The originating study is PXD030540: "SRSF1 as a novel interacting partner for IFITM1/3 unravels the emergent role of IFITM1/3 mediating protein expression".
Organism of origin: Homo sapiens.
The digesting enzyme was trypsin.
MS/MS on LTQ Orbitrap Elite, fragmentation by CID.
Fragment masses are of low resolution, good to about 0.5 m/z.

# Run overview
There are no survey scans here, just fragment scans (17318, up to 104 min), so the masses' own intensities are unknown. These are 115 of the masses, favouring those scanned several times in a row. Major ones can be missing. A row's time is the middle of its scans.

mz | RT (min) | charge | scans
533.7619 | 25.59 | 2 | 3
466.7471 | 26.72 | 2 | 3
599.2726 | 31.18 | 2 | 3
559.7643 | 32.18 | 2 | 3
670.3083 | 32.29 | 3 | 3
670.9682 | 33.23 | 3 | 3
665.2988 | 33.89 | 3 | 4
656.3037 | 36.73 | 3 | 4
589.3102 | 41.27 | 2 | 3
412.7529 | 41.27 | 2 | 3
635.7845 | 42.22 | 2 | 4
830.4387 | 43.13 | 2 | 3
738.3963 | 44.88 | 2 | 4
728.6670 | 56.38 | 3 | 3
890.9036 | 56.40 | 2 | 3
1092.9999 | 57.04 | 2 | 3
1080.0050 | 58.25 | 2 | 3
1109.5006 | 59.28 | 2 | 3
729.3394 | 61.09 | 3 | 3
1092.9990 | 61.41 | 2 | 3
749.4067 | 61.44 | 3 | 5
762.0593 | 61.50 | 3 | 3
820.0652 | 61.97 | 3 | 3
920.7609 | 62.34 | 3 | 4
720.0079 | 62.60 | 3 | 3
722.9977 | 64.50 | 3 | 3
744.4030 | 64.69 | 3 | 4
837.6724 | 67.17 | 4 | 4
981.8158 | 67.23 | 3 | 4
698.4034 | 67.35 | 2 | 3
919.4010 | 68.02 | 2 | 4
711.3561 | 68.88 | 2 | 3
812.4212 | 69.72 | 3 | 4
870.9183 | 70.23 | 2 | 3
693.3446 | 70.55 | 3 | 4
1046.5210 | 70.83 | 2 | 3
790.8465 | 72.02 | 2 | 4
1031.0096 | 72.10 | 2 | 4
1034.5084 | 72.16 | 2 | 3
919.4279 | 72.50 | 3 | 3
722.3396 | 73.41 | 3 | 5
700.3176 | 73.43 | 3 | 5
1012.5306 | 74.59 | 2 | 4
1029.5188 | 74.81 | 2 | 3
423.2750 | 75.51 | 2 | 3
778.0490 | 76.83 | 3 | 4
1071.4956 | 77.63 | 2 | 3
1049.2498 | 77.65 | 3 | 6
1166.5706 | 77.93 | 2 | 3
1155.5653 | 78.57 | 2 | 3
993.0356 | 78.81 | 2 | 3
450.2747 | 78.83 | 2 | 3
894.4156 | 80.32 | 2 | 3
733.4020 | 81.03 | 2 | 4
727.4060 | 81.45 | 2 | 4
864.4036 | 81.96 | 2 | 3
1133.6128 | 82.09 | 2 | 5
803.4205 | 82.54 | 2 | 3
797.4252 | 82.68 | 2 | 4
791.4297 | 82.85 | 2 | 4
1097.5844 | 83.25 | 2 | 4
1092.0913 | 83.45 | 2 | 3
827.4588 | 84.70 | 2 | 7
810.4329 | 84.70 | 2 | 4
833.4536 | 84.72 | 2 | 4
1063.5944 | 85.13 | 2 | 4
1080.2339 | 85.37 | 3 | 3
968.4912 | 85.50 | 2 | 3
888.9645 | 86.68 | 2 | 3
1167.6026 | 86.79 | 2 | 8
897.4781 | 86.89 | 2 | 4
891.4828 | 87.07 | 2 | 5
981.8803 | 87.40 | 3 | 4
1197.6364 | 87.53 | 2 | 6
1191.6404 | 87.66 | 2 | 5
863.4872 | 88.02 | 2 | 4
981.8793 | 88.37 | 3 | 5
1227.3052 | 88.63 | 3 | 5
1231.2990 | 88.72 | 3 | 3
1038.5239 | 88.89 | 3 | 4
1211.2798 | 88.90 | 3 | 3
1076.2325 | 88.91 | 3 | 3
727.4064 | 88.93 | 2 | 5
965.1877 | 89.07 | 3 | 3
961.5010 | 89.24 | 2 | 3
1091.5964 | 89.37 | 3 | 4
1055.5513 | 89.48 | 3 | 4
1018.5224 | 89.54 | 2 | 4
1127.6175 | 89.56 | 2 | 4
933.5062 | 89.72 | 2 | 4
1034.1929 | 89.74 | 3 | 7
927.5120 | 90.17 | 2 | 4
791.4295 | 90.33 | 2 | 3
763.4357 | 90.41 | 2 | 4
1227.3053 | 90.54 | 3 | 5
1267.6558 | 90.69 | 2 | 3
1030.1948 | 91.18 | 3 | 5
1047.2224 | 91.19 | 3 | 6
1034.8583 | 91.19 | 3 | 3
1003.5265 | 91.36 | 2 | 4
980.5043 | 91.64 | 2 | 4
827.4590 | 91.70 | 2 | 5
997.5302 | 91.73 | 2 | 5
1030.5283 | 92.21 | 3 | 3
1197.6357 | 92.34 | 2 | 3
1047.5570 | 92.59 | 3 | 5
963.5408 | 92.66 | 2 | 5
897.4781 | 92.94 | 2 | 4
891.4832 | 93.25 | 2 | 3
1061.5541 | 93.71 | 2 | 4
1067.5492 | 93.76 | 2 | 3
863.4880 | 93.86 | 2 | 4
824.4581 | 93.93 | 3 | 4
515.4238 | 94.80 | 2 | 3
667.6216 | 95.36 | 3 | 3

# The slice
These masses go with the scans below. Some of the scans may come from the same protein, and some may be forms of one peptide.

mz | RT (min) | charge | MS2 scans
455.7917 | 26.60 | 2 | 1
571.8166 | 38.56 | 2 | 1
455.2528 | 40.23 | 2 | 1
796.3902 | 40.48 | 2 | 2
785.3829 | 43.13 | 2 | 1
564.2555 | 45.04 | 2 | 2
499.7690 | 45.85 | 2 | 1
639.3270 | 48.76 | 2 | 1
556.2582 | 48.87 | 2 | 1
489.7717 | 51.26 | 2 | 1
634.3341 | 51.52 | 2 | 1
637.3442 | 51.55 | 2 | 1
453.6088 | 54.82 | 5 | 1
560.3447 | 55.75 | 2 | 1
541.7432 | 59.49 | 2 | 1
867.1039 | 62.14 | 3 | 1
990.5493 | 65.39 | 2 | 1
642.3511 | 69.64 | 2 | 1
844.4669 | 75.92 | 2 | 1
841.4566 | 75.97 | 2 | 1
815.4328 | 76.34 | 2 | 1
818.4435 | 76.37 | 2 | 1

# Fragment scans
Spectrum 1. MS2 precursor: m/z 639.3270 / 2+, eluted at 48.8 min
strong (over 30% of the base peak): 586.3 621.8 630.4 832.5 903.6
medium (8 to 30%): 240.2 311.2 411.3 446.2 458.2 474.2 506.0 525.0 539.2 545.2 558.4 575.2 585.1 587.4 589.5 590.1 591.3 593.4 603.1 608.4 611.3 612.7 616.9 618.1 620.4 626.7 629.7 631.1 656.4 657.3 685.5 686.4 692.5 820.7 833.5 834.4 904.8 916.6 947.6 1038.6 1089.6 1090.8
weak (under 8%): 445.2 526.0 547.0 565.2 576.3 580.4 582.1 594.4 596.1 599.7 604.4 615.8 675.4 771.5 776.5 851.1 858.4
Interpreted peaks:
| m/z | ion |
|---|---|
| 240.2 | y2 |
| 311.2 | y3 |
| 458.2 | y4 |
| 586.3 | y5 |
| 685.5 | y6 |
| 832.5 | y7 |
| 903.6 | y8 |
| 1089.6 | y10 |
| 596.1 | y11++ |
| 446.2 | b5 |
| 593.4 | b6 |
| 1038.6 | b10 |
| 575.2 | b6-H2O |
| 630.4 | precursor-H2O++ |
| 587.4 | y5 iso1 |
| 686.4 | y6 iso1 |
| 833.5 | y7 iso1 |
| 904.8 | y8 iso1 |
| 1090.8 | y10 iso1 |
Proposed sequence: STGEAFVQFASK[Label:13C(6)]
Certainty: almost certain

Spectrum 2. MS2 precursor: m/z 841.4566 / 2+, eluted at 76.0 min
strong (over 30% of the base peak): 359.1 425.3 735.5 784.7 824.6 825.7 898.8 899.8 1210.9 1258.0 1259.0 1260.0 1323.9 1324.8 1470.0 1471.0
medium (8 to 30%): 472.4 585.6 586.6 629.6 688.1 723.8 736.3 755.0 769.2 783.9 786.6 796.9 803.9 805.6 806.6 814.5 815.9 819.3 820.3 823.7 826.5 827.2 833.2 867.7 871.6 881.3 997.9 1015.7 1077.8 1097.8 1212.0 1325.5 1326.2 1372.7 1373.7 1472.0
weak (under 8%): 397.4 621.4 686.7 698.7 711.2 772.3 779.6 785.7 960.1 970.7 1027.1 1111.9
Interpreted peaks:
| m/z | ion |
|---|---|
| 359.1 | y3 |
| 472.4 | y4 |
| 585.6 | y5 |
| 698.7 | y6 |
| 898.8 | y8 |
| 997.9 | y9 |
| 1258.0 | y11 |
| 629.6 | y11++ |
| 1470.0 | y13 |
| 735.5 | y13++ |
| 425.3 | b4 |
| 784.7 | b7 |
| 871.6 | b8 |
| 1097.8 | b10 |
| 1210.9 | b11 |
| 1323.9 | b12 |
| 397.4 | a4 |
| 785.7 | b7 iso1 |
| 1212.0 | b11 iso1 |
| 1259.0 | y11 iso1 |
| 1324.8 | b12 iso1 |
| 1471.0 | y13 iso1 |
Proposed sequence: DPPDPYVSLLLLPDK
Certainty: almost certain

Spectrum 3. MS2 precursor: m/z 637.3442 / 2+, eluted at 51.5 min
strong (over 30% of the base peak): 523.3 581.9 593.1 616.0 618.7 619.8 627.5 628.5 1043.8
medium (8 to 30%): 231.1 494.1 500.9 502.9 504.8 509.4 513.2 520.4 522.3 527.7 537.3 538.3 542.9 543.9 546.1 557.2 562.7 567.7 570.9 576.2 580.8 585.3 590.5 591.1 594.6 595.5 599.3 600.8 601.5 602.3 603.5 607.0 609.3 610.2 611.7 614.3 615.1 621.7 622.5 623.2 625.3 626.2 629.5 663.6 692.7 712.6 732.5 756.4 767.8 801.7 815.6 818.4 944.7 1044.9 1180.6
Interpreted peaks:
| m/z | ion |
|---|---|
| 815.6 | y7 |
| 944.7 | y8 |
| 1043.8 | y9 |
| 231.1 | b2 |
| 1044.9 | y9 iso1 |
Proposed sequence: MVVESAYEVIK[Label:13C(6)]
Certainty: about even

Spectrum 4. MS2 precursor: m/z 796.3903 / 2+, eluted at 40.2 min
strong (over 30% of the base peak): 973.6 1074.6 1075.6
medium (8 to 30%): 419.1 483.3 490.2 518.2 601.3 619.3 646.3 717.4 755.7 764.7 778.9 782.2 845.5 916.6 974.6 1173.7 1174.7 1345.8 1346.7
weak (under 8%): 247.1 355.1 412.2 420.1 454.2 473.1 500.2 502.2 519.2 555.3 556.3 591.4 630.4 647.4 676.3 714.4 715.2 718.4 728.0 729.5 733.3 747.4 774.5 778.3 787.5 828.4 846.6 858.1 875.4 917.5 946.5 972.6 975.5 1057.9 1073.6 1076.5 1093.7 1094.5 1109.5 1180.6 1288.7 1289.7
Interpreted peaks:
| m/z | ion |
|---|---|
| 412.2 | y4 |
| 483.3 | y5 |
| 646.3 | y6 |
| 717.4 | y7 |
| 845.5 | y8 |
| 916.6 | y9 |
| 973.6 | y10 |
| 1074.6 | y11 |
| 1173.7 | y12 |
| 1288.7 | y13 |
| 1345.8 | y14 |
| 247.1 | b2 |
| 419.1 | b4 |
| 518.2 | b5 |
| 619.3 | b6 |
| 676.3 | b7 |
| 747.4 | b8 |
| 875.4 | b9 |
| 946.5 | b10 |
| 1109.5 | b11 |
| 1180.6 | b12 |
| 828.4 | y8-NH3 |
| 500.2 | b5-H2O |
| 601.3 | b6-H2O |
| 729.5 | b8-H2O |
| 490.2 | a5 |
| 591.4 | a6 |
| 787.5 | precursor-H2O++ |
| 420.1 | b4 iso1 |
| 519.2 | b5 iso1 |
| 647.4 | y6 iso1 |
| 718.4 | y7 iso1 |
| 846.6 | y8 iso1 |
| 917.5 | y9 iso1 |
| 974.6 | y10 iso1 |
| 1075.6 | y11 iso1 |
| 1174.7 | y12 iso1 |
| 1289.7 | y13 iso1 |
| 1346.7 | y14 iso1 |
Proposed sequence: M[Oxidation]VGDVTGAQAYASTAK[Label:13C(6)]
Certainty: almost certain

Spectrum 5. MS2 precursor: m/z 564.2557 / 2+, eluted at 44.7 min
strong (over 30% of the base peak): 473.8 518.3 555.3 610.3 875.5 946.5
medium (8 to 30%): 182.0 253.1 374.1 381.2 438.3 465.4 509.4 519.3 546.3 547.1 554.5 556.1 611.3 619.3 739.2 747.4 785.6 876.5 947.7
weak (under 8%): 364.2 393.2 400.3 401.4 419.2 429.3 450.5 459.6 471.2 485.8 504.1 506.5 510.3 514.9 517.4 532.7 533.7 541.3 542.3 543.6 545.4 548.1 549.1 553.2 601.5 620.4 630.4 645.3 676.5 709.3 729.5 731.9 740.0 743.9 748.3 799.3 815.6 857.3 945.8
Relative to scan 4, this peptide measures about 464.27 Da lighter. Recurring here: that scan's b4, b5, b6, b8, b9 and b10. Shifted by that mass: that scan's y6 to 182.0 (y1 here), y7 to 253.1 (y2 here), y8 to 381.2 (y3 here), y10 to 509.4 (y5 here), y11 to 610.3 (y6 here).
Interpreted peaks:
| m/z | ion |
|---|---|
| 182.0 | y1 |
| 253.1 | y2 |
| 381.2 | y3 |
| 509.4 | y5 |
| 610.3 | y6 |
| 709.3 | y7 |
| 419.2 | b4 |
| 518.3 | b5 |
| 619.3 | b6 |
| 747.4 | b8 |
| 875.5 | b9 |
| 946.5 | b10 |
| 364.2 | y3-NH3 |
| 555.3 | precursor-H2O++ |
| 510.3 | y5 iso1 |
| 519.3 | b5 iso1 |
| 611.3 | y6 iso1 |
| 620.4 | b6 iso1 |
| 748.3 | b8 iso1 |
| 876.5 | b9 iso1 |
| 947.7 | b10 iso1 |
Proposed sequence: M[Oxidation]VGDVTGAQAY
Certainty: almost certain

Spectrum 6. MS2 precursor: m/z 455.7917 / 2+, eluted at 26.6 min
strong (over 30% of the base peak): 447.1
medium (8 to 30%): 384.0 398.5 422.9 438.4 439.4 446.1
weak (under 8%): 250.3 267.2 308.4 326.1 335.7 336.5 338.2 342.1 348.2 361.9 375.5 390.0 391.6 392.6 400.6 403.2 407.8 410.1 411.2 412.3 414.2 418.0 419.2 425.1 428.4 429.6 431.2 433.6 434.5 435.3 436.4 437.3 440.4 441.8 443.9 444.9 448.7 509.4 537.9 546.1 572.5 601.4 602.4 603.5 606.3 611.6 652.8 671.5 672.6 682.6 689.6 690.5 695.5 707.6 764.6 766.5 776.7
Interpreted peaks:
| m/z | ion |
|---|---|
| 250.3 | y2 |
| 384.0 | y3 |
| 414.2 | b4 |
| 509.4 | b5-H2O |
| 447.1 | precursor-H2O++ |
Proposed sequence: EVANLK[Label:13C(6)]PK[Label:13C(6)]
Certainty: about even

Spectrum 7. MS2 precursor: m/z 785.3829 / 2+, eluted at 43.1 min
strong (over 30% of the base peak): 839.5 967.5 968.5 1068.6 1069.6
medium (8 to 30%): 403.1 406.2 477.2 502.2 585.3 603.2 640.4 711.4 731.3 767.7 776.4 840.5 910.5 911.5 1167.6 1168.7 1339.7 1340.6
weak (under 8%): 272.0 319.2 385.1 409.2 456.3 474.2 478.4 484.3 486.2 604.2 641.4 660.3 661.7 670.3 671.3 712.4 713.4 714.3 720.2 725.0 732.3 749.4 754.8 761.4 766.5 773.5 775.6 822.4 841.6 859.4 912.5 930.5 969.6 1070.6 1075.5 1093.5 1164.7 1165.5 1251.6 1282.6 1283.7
Interpreted peaks:
| m/z | ion |
|---|---|
| 319.2 | y3 |
| 406.2 | y4 |
| 477.2 | y5 |
| 640.4 | y6 |
| 711.4 | y7 |
| 839.5 | y8 |
| 910.5 | y9 |
| 967.5 | y10 |
| 1068.6 | y11 |
| 1167.6 | y12 |
| 1282.6 | y13 |
| 1339.7 | y14 |
| 670.3 | y14++ |
| 403.1 | b4 |
| 502.2 | b5 |
| 603.2 | b6 |
| 660.3 | b7 |
| 731.3 | b8 |
| 859.4 | b9 |
| 930.5 | b10 |
| 1093.5 | b11 |
| 1164.7 | b12 |
| 1251.6 | b13 |
| 822.4 | y8-NH3 |
| 585.3 | b6-H2O |
| 1075.5 | b11-H2O |
| 474.2 | a5 |
| 776.4 | precursor-H2O++ |
| 604.2 | b6 iso1 |
| 641.4 | y6 iso1 |
| 712.4 | y7 iso1 |
| 732.3 | b8 iso1 |
| 840.5 | y8 iso1 |
| 911.5 | y9 iso1 |
| 968.5 | y10 iso1 |
| 1069.6 | y11 iso1 |
| 1165.5 | b12 iso1 |
| 1168.7 | y12 iso1 |
| 1283.7 | y13 iso1 |
| 1340.6 | y14 iso1 |
Proposed sequence: MVGDVTGAQAYASTAK
Certainty: almost certain

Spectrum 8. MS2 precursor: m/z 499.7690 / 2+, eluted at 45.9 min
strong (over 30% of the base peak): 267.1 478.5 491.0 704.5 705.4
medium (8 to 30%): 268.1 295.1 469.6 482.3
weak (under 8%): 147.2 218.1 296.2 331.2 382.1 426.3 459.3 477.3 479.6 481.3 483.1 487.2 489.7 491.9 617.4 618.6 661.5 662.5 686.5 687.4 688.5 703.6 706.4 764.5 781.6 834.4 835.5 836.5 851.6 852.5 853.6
Interpreted peaks:
| m/z | ion |
|---|---|
| 147.2 | y1 |
| 218.1 | y2 |
| 331.2 | y3 |
| 617.4 | y5 |
| 704.5 | y6 |
| 851.6 | y7 |
| 426.3 | y7++ |
| 295.1 | b2 |
| 382.1 | b3 |
| 852.5 | b7 |
| 687.4 | y6-NH3 |
| 835.5 | b7-NH3 |
| 267.1 | a2 |
| 491.0 | precursor-H2O++ |
| 618.6 | y5 iso1 |
| 688.5 | y6-NH3 iso1 |
| 705.4 | y6 iso1 |
| 836.5 | b7-NH3 iso1 |
| 853.6 | b7 iso1 |
Proposed sequence: FFSDK[Carbamyl]IAK
Certainty: more likely than not

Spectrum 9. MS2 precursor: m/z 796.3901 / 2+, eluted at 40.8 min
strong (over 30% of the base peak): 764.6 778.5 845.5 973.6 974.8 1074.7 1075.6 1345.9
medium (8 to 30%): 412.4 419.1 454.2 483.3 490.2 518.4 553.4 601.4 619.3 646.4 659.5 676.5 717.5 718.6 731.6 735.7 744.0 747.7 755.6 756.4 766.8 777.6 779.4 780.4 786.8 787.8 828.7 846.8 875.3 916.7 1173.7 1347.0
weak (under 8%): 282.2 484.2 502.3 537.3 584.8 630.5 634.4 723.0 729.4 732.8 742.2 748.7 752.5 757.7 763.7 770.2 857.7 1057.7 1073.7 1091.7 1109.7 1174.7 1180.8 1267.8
The same precursor as scan 4. The peaks in common include scan 4's y6, y7, y8, y9, y10, y11, y12 and y14.
Interpreted peaks:
| m/z | ion |
|---|---|
| 412.4 | y4 |
| 483.3 | y5 |
| 646.4 | y6 |
| 717.5 | y7 |
| 845.5 | y8 |
| 916.7 | y9 |
| 973.6 | y10 |
| 1074.7 | y11 |
| 1173.7 | y12 |
| 1345.9 | y14 |
| 723.0 | y15++ |
| 419.1 | b4 |
| 518.4 | b5 |
| 619.3 | b6 |
| 676.5 | b7 |
| 747.7 | b8 |
| 875.3 | b9 |
| 1109.7 | b11 |
| 1180.8 | b12 |
| 1267.8 | b13 |
| 1057.7 | y11-NH3 |
| 601.4 | b6-H2O |
| 729.4 | b8-H2O |
| 857.7 | b9-H2O |
| 1091.7 | b11-H2O |
| 718.6 | y7 iso1 |
| 974.8 | y10 iso1 |
| 1075.6 | y11 iso1 |
| 1174.7 | y12 iso1 |
| 1347.0 | y14 iso1 |
Proposed sequence: M[Oxidation]VGDVTGAQAYASTAK[Label:13C(6)]
Certainty: almost certain

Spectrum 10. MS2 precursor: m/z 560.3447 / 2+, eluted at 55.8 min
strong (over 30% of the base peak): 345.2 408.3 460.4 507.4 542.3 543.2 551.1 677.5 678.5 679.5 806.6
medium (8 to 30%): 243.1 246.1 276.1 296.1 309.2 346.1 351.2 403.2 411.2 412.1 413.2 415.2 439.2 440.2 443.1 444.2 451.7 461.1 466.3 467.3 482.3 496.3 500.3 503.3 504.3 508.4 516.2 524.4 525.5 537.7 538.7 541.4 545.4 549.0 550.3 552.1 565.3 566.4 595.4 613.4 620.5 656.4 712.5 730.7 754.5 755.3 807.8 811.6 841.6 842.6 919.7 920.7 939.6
Interpreted peaks:
| m/z | ion |
|---|---|
| 309.2 | y2 |
| 408.3 | y3 |
| 507.4 | y4 |
| 620.5 | y5 |
| 677.5 | y6 |
| 806.6 | y7 |
| 919.7 | y8 |
| 460.4 | y8++ |
| 443.1 | b4 |
| 500.3 | b5 |
| 613.4 | b6 |
| 712.5 | b7 |
| 811.6 | b8 |
| 939.6 | b9 |
| 296.1 | b3-H2O |
| 482.3 | b5-H2O |
| 595.4 | b6-H2O |
| 551.1 | precursor-H2O++ |
| 444.2 | b4 iso1 |
| 508.4 | y4 iso1 |
| 678.5 | y6 iso1 |
| 807.8 | y7 iso1 |
| 920.7 | y8 iso1 |
Proposed sequence: LSLEGIVVQR[Label:13C(6)]
Certainty: almost certain

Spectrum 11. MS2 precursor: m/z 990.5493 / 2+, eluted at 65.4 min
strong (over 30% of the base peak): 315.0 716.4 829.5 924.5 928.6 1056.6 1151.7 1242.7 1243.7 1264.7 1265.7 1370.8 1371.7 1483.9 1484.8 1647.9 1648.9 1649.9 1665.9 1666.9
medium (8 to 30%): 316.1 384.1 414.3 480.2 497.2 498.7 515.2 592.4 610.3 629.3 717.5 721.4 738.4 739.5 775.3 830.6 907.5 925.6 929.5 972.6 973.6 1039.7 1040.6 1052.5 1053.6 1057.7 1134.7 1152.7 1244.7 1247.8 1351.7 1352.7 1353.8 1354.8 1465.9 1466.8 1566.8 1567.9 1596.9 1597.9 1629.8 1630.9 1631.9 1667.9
Interpreted peaks:
| m/z | ion |
|---|---|
| 315.0 | y3 |
| 414.3 | y4 |
| 629.3 | y6 |
| 716.4 | y7 |
| 829.5 | y8 |
| 928.6 | y9 |
| 1056.6 | y10 |
| 1242.7 | y11 |
| 1370.8 | y12 |
| 1483.9 | y13 |
| 1596.9 | y14 |
| 384.1 | b4 |
| 497.2 | b5 |
| 610.3 | b6 |
| 738.4 | b7 |
| 924.5 | b8 |
| 1052.5 | b9 |
| 1151.7 | b10 |
| 1264.7 | b11 |
| 1351.7 | b12 |
| 1566.8 | b14 |
| 1665.9 | b15 |
| 1039.7 | y10-NH3 |
| 1352.7 | y12-H2O |
| 1353.8 | y12-NH3 |
| 1466.8 | y13-NH3 |
| 480.2 | b5-NH3 |
| 592.4 | b6-H2O |
| 721.4 | b7-NH3 |
| 907.5 | b8-NH3 |
| 1134.7 | b10-NH3 |
| 1247.8 | b11-NH3 |
| 1647.9 | b15-H2O |
| 1648.9 | b15-NH3 |
| 1465.9 | b13 or y13-H2O |
| 717.5 | y7 iso1 |
| 739.5 | b7 iso1 |
| 830.6 | y8 iso1 |
| 925.6 | b8 iso1 |
| 929.5 | y9 iso1 |
| 1053.6 | b9 iso1 |
| 1057.7 | y10 iso1 |
| 1152.7 | b10 iso1 |
| 1243.7 | y11 iso1 |
| 1265.7 | b11 iso1 |
| 1354.8 | y12-NH3 iso1 |
| 1371.7 | y12 iso1 |
| 1484.8 | y13 iso1 |
| 1567.9 | b14 iso1 |
| 1597.9 | y14 iso1 |
| 1649.9 | b15-NH3 iso1 |
| 1666.9 | b15 iso1 |
Proposed sequence: SPAQILQWQVLSNTVPAK
Certainty: almost certain

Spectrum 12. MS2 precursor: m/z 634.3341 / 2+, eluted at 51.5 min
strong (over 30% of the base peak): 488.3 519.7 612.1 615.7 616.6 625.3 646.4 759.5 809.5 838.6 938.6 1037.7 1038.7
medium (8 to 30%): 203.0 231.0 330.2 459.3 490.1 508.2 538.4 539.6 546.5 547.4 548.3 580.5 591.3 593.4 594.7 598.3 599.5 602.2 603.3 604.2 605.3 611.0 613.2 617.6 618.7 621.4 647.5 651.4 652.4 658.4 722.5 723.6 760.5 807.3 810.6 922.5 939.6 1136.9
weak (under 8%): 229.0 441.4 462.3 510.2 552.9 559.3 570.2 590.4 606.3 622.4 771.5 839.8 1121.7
Interpreted peaks:
| m/z | ion |
|---|---|
| 488.3 | y4 |
| 651.4 | y5 |
| 722.5 | y6 |
| 809.5 | y7 |
| 938.6 | y8 |
| 1037.7 | y9 |
| 519.7 | y9++ |
| 231.0 | b2 |
| 330.2 | b3 |
| 459.3 | b4 |
| 1121.7 | b10 |
| 510.2 | y9-H2O++ |
| 441.4 | b4-H2O |
| 625.3 | precursor-H2O++ |
| 652.4 | y5 iso1 |
| 723.6 | y6 iso1 |
| 810.6 | y7 iso1 |
| 939.6 | y8 iso1 |
| 1038.7 | y9 iso1 |
Proposed sequence: MVVESAYEVIK
Certainty: almost certain

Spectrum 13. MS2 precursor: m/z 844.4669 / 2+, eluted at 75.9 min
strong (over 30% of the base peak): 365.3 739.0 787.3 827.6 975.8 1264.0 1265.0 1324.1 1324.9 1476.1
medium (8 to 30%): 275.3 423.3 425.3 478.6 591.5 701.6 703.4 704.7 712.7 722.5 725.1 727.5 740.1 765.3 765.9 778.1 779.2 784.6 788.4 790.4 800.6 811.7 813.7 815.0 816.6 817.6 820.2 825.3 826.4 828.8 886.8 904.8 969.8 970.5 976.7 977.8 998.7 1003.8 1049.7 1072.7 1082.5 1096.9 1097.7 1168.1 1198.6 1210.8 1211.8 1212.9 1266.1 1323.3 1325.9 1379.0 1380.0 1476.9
Compared with scan 2, this peptide measures about 6.02 Da heavier. The peaks in common include scan 2's b4, b7, b11 and b12. Shifted by that mass: that scan's y3 to 365.3, y4 to 478.6, y5 to 591.5, y6 to 704.7, y8 to 904.8.
Interpreted peaks:
| m/z | ion |
|---|---|
| 365.3 | y3 |
| 478.6 | y4 |
| 591.5 | y5 |
| 704.7 | y6 |
| 904.8 | y8 |
| 1003.8 | y9 |
| 1264.0 | y11 |
| 1379.0 | y12 |
| 1476.1 | y13 |
| 787.3 | y14++ |
| 425.3 | b4 |
| 784.6 | b7 |
| 1210.8 | b11 |
| 1324.1 | b12 |
| 800.6 | y7-NH3 |
| 886.8 | y8-H2O |
| 1324.9 | b12 iso1 |
Proposed sequence: DPPDPYVSLLLLPDK[Label:13C(6)]
Certainty: almost certain

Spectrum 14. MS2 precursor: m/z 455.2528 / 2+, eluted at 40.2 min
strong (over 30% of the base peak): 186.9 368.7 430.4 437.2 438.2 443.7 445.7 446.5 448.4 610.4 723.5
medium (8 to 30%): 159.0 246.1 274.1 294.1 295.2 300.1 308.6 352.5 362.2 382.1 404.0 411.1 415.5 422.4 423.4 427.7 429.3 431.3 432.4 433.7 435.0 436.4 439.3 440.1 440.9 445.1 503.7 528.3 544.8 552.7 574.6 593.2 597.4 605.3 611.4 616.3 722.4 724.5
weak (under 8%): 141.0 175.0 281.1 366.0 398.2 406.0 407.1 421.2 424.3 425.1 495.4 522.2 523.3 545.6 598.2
Interpreted peaks:
| m/z | ion |
|---|---|
| 281.1 | y3 |
| 382.1 | y4 |
| 495.4 | y5 |
| 610.4 | y6 |
| 723.5 | y7 |
| 362.2 | y7++ |
| 186.9 | b2 |
| 300.1 | b3 |
| 528.3 | b5 |
| 159.0 | a2 |
| 446.5 | precursor-H2O++ |
| 724.5 | y7 iso1 |
Proposed sequence: GELDLTGAK[Label:13C(6)]
Certainty: almost certain

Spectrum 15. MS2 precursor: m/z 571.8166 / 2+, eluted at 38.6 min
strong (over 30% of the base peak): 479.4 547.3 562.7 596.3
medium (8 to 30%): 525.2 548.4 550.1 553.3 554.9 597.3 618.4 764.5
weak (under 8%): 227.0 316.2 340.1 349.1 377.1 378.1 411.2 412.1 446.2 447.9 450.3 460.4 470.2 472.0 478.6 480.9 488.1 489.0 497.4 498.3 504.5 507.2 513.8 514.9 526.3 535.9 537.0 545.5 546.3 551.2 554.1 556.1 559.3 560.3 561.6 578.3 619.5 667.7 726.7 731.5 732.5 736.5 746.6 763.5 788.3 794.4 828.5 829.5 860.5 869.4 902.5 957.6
Interpreted peaks:
| m/z | ion |
|---|---|
| 349.1 | y3 |
| 450.3 | y4 |
| 547.3 | y5 |
| 618.4 | y6 |
| 731.5 | y7 |
| 860.5 | y8 |
| 957.6 | y9 |
| 479.4 | y9++ |
| 525.2 | b6 |
| 596.3 | b7 |
| 794.4 | b9 |
| 507.2 | b6-H2O |
| 578.3 | b7-H2O |
| 562.7 | precursor-H2O++ |
| 526.3 | b6 iso1 |
| 548.4 | y5 iso1 |
| 597.3 | b7 iso1 |
| 619.5 | y6 iso1 |
| 732.5 | y7 iso1 |
Proposed sequence: GGAPELAPTPAR[Label:13C(6)]
Certainty: almost certain

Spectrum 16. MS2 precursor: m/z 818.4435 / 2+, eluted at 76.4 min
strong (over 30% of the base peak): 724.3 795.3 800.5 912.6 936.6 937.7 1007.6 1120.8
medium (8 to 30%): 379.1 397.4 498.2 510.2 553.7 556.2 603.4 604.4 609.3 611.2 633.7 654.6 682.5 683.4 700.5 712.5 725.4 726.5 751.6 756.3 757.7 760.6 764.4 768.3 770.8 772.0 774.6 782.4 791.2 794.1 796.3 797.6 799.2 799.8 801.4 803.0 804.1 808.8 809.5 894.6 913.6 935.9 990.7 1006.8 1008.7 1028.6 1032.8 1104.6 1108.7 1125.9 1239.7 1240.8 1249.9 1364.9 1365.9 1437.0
Interpreted peaks:
| m/z | ion |
|---|---|
| 397.4 | y3 |
| 510.2 | y4 |
| 609.3 | y5 |
| 724.3 | y6 |
| 936.6 | y8 |
| 1007.6 | y9 |
| 1120.8 | y10 |
| 1249.9 | y11 |
| 1364.9 | y12 |
| 700.5 | b7 |
| 912.6 | b9 |
| 1239.7 | b12 |
| 498.2 | b5-H2O |
| 682.5 | b7-H2O |
| 795.3 | b8-H2O |
| 894.6 | b9-H2O |
| 1108.7 | b11-H2O |
| 809.5 | precursor-H2O++ |
| 683.4 | b7-H2O iso1 |
| 725.4 | y6 iso1 |
| 796.3 | b8-H2O iso1 |
| 913.6 | b9 iso1 |
| 937.7 | y8 iso1 |
| 1008.7 | y9 iso1 |
| 1240.8 | b12 iso1 |
| 1365.9 | y12 iso1 |
Proposed sequence: SLADELALVDVLEDK[Label:13C(6)]
Certainty: almost certain

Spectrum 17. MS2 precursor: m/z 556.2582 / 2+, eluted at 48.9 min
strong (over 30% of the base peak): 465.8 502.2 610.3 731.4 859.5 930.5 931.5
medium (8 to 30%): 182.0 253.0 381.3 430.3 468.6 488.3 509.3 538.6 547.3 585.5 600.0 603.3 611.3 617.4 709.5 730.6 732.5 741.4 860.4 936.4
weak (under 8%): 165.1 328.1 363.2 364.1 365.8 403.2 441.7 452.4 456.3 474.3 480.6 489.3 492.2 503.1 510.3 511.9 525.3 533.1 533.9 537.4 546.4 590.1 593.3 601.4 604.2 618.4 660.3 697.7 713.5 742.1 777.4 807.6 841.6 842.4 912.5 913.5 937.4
Against scan 5, this peptide measures about 16.00 Da lighter. The peaks in common include scan 5's y1, y2, y3, y5, y6 and y7. Moved by the same mass: scan 5's b4 to 403.2, b5 to 502.2, b6 to 603.3, b8 to 731.4, b9 to 859.5.
Interpreted peaks:
| m/z | ion |
|---|---|
| 182.0 | y1 |
| 253.0 | y2 |
| 381.3 | y3 |
| 509.3 | y5 |
| 610.3 | y6 |
| 709.5 | y7 |
| 403.2 | b4 |
| 502.2 | b5 |
| 603.3 | b6 |
| 660.3 | b7 |
| 731.4 | b8 |
| 859.5 | b9 |
| 930.5 | b10 |
| 165.1 | y1-NH3 |
| 363.2 | y3-H2O |
| 492.2 | y5-NH3 |
| 593.3 | y6-NH3 |
| 842.4 | b9-NH3 |
| 912.5 | b10-H2O |
| 913.5 | b10-NH3 |
| 474.3 | a5 |
| 547.3 | precursor-H2O++ |
| 503.1 | b5 iso1 |
| 510.3 | y5 iso1 |
| 604.2 | b6 iso1 |
| 611.3 | y6 iso1 |
| 732.5 | b8 iso1 |
| 860.4 | b9 iso1 |
| 931.5 | b10 iso1 |
Proposed sequence: MVGDVTGAQAY
Certainty: almost certain

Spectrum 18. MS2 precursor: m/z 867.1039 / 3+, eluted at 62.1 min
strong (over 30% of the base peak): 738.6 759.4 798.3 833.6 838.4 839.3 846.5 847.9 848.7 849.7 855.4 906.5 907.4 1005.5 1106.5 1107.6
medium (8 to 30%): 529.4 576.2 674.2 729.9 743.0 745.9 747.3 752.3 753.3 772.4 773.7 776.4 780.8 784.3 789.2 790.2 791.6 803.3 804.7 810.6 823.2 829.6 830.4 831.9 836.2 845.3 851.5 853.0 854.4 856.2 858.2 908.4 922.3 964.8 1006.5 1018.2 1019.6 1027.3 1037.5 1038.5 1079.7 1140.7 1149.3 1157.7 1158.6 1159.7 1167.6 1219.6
Interpreted peaks:
| m/z | ion |
|---|---|
| 529.4 | y5 |
| 759.4 | y7 |
| 906.5 | y8 |
| 1005.5 | y9 |
| 1106.5 | y10 |
| 1219.6 | y11 |
| 851.5 | b7 |
| 1037.5 | b9 |
| 798.3 | b15++ |
| 847.9 | b16++ |
| 1079.7 | b20++ |
| 1019.6 | b9-H2O |
| 738.6 | b14-H2O++ |
| 1027.3 | b19-H2O++ |
| 907.4 | y8 iso1 |
| 1006.5 | y9 iso1 |
| 1107.6 | y10 iso1 |
Proposed sequence: EHPFVLQSVGGQTLTVFTESSSDK[Label:13C(6)]
Certainty: almost certain

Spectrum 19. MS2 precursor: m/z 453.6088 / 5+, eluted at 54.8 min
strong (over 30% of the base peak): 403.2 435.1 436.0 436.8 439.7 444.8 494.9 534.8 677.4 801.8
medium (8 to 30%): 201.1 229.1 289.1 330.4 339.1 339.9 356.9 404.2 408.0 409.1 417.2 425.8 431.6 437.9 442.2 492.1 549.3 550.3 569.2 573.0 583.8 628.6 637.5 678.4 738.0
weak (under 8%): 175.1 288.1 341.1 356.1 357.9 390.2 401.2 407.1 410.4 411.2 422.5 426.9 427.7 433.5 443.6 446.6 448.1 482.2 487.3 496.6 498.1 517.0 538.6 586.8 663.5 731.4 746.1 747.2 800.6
Interpreted peaks:
| m/z | ion |
|---|---|
| 201.1 | b2 |
| 444.8 | b8++ |
| 738.0 | b13++ |
Proposed sequence: EAETDNLDHYTNAYAVFYK
Certainty: highly likely

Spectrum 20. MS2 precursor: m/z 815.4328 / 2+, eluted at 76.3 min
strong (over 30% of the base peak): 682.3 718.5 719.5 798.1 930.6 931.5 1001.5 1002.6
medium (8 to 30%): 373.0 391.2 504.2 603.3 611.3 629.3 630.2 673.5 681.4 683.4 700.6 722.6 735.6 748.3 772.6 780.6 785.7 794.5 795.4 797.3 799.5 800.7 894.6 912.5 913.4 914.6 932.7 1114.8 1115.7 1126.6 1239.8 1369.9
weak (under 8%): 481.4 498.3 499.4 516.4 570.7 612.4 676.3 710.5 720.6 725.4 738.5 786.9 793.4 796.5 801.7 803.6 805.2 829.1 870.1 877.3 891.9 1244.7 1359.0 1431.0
Against scan 16, this peptide measures about 6.02 Da lighter. The peaks in common include scan 16's b9 and b12. Moved by the same mass: scan 16's y3 to 391.2, y4 to 504.2, y5 to 603.3, y6 to 718.5, y8 to 930.6.
Interpreted peaks:
| m/z | ion |
|---|---|
| 391.2 | y3 |
| 504.2 | y4 |
| 603.3 | y5 |
| 718.5 | y6 |
| 930.6 | y8 |
| 1001.5 | y9 |
| 1114.8 | y10 |
| 516.4 | b5 |
| 629.3 | b6 |
| 912.5 | b9 |
| 1126.6 | b11 |
| 1239.8 | b12 |
| 799.5 | y7-H2O |
| 498.3 | b5-H2O |
| 611.3 | b6-H2O |
| 682.3 | b7-H2O |
| 894.6 | b9-H2O |
| 683.4 | b7-H2O iso1 |
| 719.5 | y6 iso1 |
| 800.7 | y7-H2O iso1 |
| 931.5 | y8 iso1 |
| 1002.6 | y9 iso1 |
| 1115.7 | y10 iso1 |
Proposed sequence: SLADELALVDVLEDK
Certainty: almost certain

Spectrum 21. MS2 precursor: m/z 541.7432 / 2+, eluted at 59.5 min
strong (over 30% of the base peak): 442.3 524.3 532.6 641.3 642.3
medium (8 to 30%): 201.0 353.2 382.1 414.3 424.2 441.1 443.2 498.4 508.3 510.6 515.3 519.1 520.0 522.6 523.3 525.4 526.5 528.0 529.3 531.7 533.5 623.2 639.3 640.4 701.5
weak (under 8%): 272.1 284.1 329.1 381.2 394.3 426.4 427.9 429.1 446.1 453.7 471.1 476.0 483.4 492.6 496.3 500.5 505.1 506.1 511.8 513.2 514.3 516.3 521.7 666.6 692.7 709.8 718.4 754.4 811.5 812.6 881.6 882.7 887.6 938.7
Interpreted peaks:
| m/z | ion |
|---|---|
| 201.0 | b2 |
| 640.4 | b6 |
| 623.2 | b6-NH3 |
| 515.3 | a5 |
| 532.6 | precursor-H2O++ |
Proposed sequence: AEQVDPNFY
Certainty: more likely than not

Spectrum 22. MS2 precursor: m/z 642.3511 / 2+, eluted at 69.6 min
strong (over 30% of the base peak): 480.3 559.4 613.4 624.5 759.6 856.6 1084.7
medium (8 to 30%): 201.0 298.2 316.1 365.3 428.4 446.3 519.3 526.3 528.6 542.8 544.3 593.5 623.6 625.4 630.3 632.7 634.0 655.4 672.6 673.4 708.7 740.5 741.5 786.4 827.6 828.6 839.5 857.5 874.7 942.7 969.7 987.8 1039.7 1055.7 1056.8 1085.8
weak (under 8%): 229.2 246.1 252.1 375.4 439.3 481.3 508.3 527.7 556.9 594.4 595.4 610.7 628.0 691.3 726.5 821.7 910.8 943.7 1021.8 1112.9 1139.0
Interpreted peaks:
| m/z | ion |
|---|---|
| 252.1 | y2 |
| 365.3 | y3 |
| 480.3 | y4 |
| 593.5 | y5 |
| 740.5 | y6 |
| 827.6 | y7 |
| 942.7 | y8 |
| 1055.7 | y9 |
| 528.6 | y9++ |
| 229.2 | b2 |
| 544.3 | b5 |
| 691.3 | b6 |
| 439.3 | b4-H2O |
| 526.3 | b5-H2O |
| 481.3 | y4 iso1 |
| 594.4 | y5 iso1 |
| 828.6 | y7 iso1 |
| 943.7 | y8 iso1 |
| 1056.8 | y9 iso1 |
Proposed sequence: EVLDSFLDLAR[Label:13C(6)]
Certainty: almost certain

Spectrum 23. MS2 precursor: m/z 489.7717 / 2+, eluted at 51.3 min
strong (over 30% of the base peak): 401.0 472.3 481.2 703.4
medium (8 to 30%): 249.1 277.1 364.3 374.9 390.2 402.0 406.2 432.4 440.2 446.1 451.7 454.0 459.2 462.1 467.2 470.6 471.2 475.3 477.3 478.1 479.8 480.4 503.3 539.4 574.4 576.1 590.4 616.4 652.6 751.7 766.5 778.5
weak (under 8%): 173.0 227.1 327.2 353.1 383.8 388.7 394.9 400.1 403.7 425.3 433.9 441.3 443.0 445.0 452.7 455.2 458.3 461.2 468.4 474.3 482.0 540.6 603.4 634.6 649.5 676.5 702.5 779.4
Interpreted peaks:
| m/z | ion |
|---|---|
| 353.1 | y3 |
| 539.4 | y4 |
| 652.6 | y5 |
| 766.5 | y6 |
| 383.8 | y6++ |
| 432.4 | y7++ |
| 327.2 | b3 |
| 440.2 | b4 |
| 481.2 | precursor-H2O++ |
Proposed sequence: DPNLWTVK[Label:13C(6)]
Certainty: almost certain

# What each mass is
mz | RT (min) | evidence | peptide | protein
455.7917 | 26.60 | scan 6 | EVANLK[Label:13C(6)]PK[Label:13C(6)] (uncertain) | SUPT5H, if the peptide is right
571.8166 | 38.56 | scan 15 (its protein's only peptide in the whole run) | GGAPELAPTPAR[Label:13C(6)] | SPRY4 (rests on one peptide)
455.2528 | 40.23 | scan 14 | GELDLTGAK[Label:13C(6)] | GTF2F2
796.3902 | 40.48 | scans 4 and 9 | M[Oxidation]VGDVTGAQAYASTAK[Label:13C(6)] | IFITM2 (or a close relative)
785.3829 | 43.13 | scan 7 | MVGDVTGAQAYASTAK | IFITM2 (or a close relative)
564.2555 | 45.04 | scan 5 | M[Oxidation]VGDVTGAQAY | IFITM2 (or a close relative)
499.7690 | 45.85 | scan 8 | FFSDK[Carbamyl]IAK (uncertain) | CSN3 of Bos taurus, a contaminant, if the peptide is right
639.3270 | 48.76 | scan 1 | STGEAFVQFASK[Label:13C(6)] | HNRNPH3
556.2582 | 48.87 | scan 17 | MVGDVTGAQAY | IFITM2 (or a close relative)
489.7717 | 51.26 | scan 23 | DPNLWTVK[Label:13C(6)] | SUPT5H
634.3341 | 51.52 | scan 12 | MVVESAYEVIK | LDHB
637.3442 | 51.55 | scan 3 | MVVESAYEVIK[Label:13C(6)] (uncertain) | LDHB, if the peptide is right
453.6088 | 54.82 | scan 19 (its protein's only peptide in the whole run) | EAETDNLDHYTNAYAVFYK | GLYATL3 (rests on one peptide)
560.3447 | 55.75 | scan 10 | LSLEGIVVQR[Label:13C(6)] | GTF2F2
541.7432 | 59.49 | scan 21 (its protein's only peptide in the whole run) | AEQVDPNFY (uncertain) | RMDN1, if the peptide is right (rests on one peptide)
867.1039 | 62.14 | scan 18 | EHPFVLQSVGGQTLTVFTESSSDK[Label:13C(6)] | GTF2F2
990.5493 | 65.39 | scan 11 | SPAQILQWQVLSNTVPAK | CSN3 of Bos taurus, a contaminant
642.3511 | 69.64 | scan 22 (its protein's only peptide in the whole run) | EVLDSFLDLAR[Label:13C(6)] | SLC1A5 (rests on one peptide)
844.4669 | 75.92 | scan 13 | DPPDPYVSLLLLPDK[Label:13C(6)] | ESYT1
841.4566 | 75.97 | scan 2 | DPPDPYVSLLLLPDK | ESYT1
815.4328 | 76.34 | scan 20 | SLADELALVDVLEDK | LDHB
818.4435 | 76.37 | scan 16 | SLADELALVDVLEDK[Label:13C(6)] | LDHB

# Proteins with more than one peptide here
- Scans 4, 5, 7, 9 and 17: 2 peptides of Interferon-induced transmembrane protein 2 (IFITM2, Q01629). These scans cover residues 88-103 of its 132 residues. Each could also come from a close relative.
- Scans 10, 14 and 18: 3 peptides of General transcription factor IIF subunit 2 (GTF2F2, P13984). These scans cover residues 5-13 and 80-113 of its 249 residues.
- Scans 12, 16 and 20: 2 peptides of L-lactate dehydrogenase B chain (LDHB, P07195). These scans cover residues 44-58 and 234-244 of its 334 residues. Scan 3 may belong here too.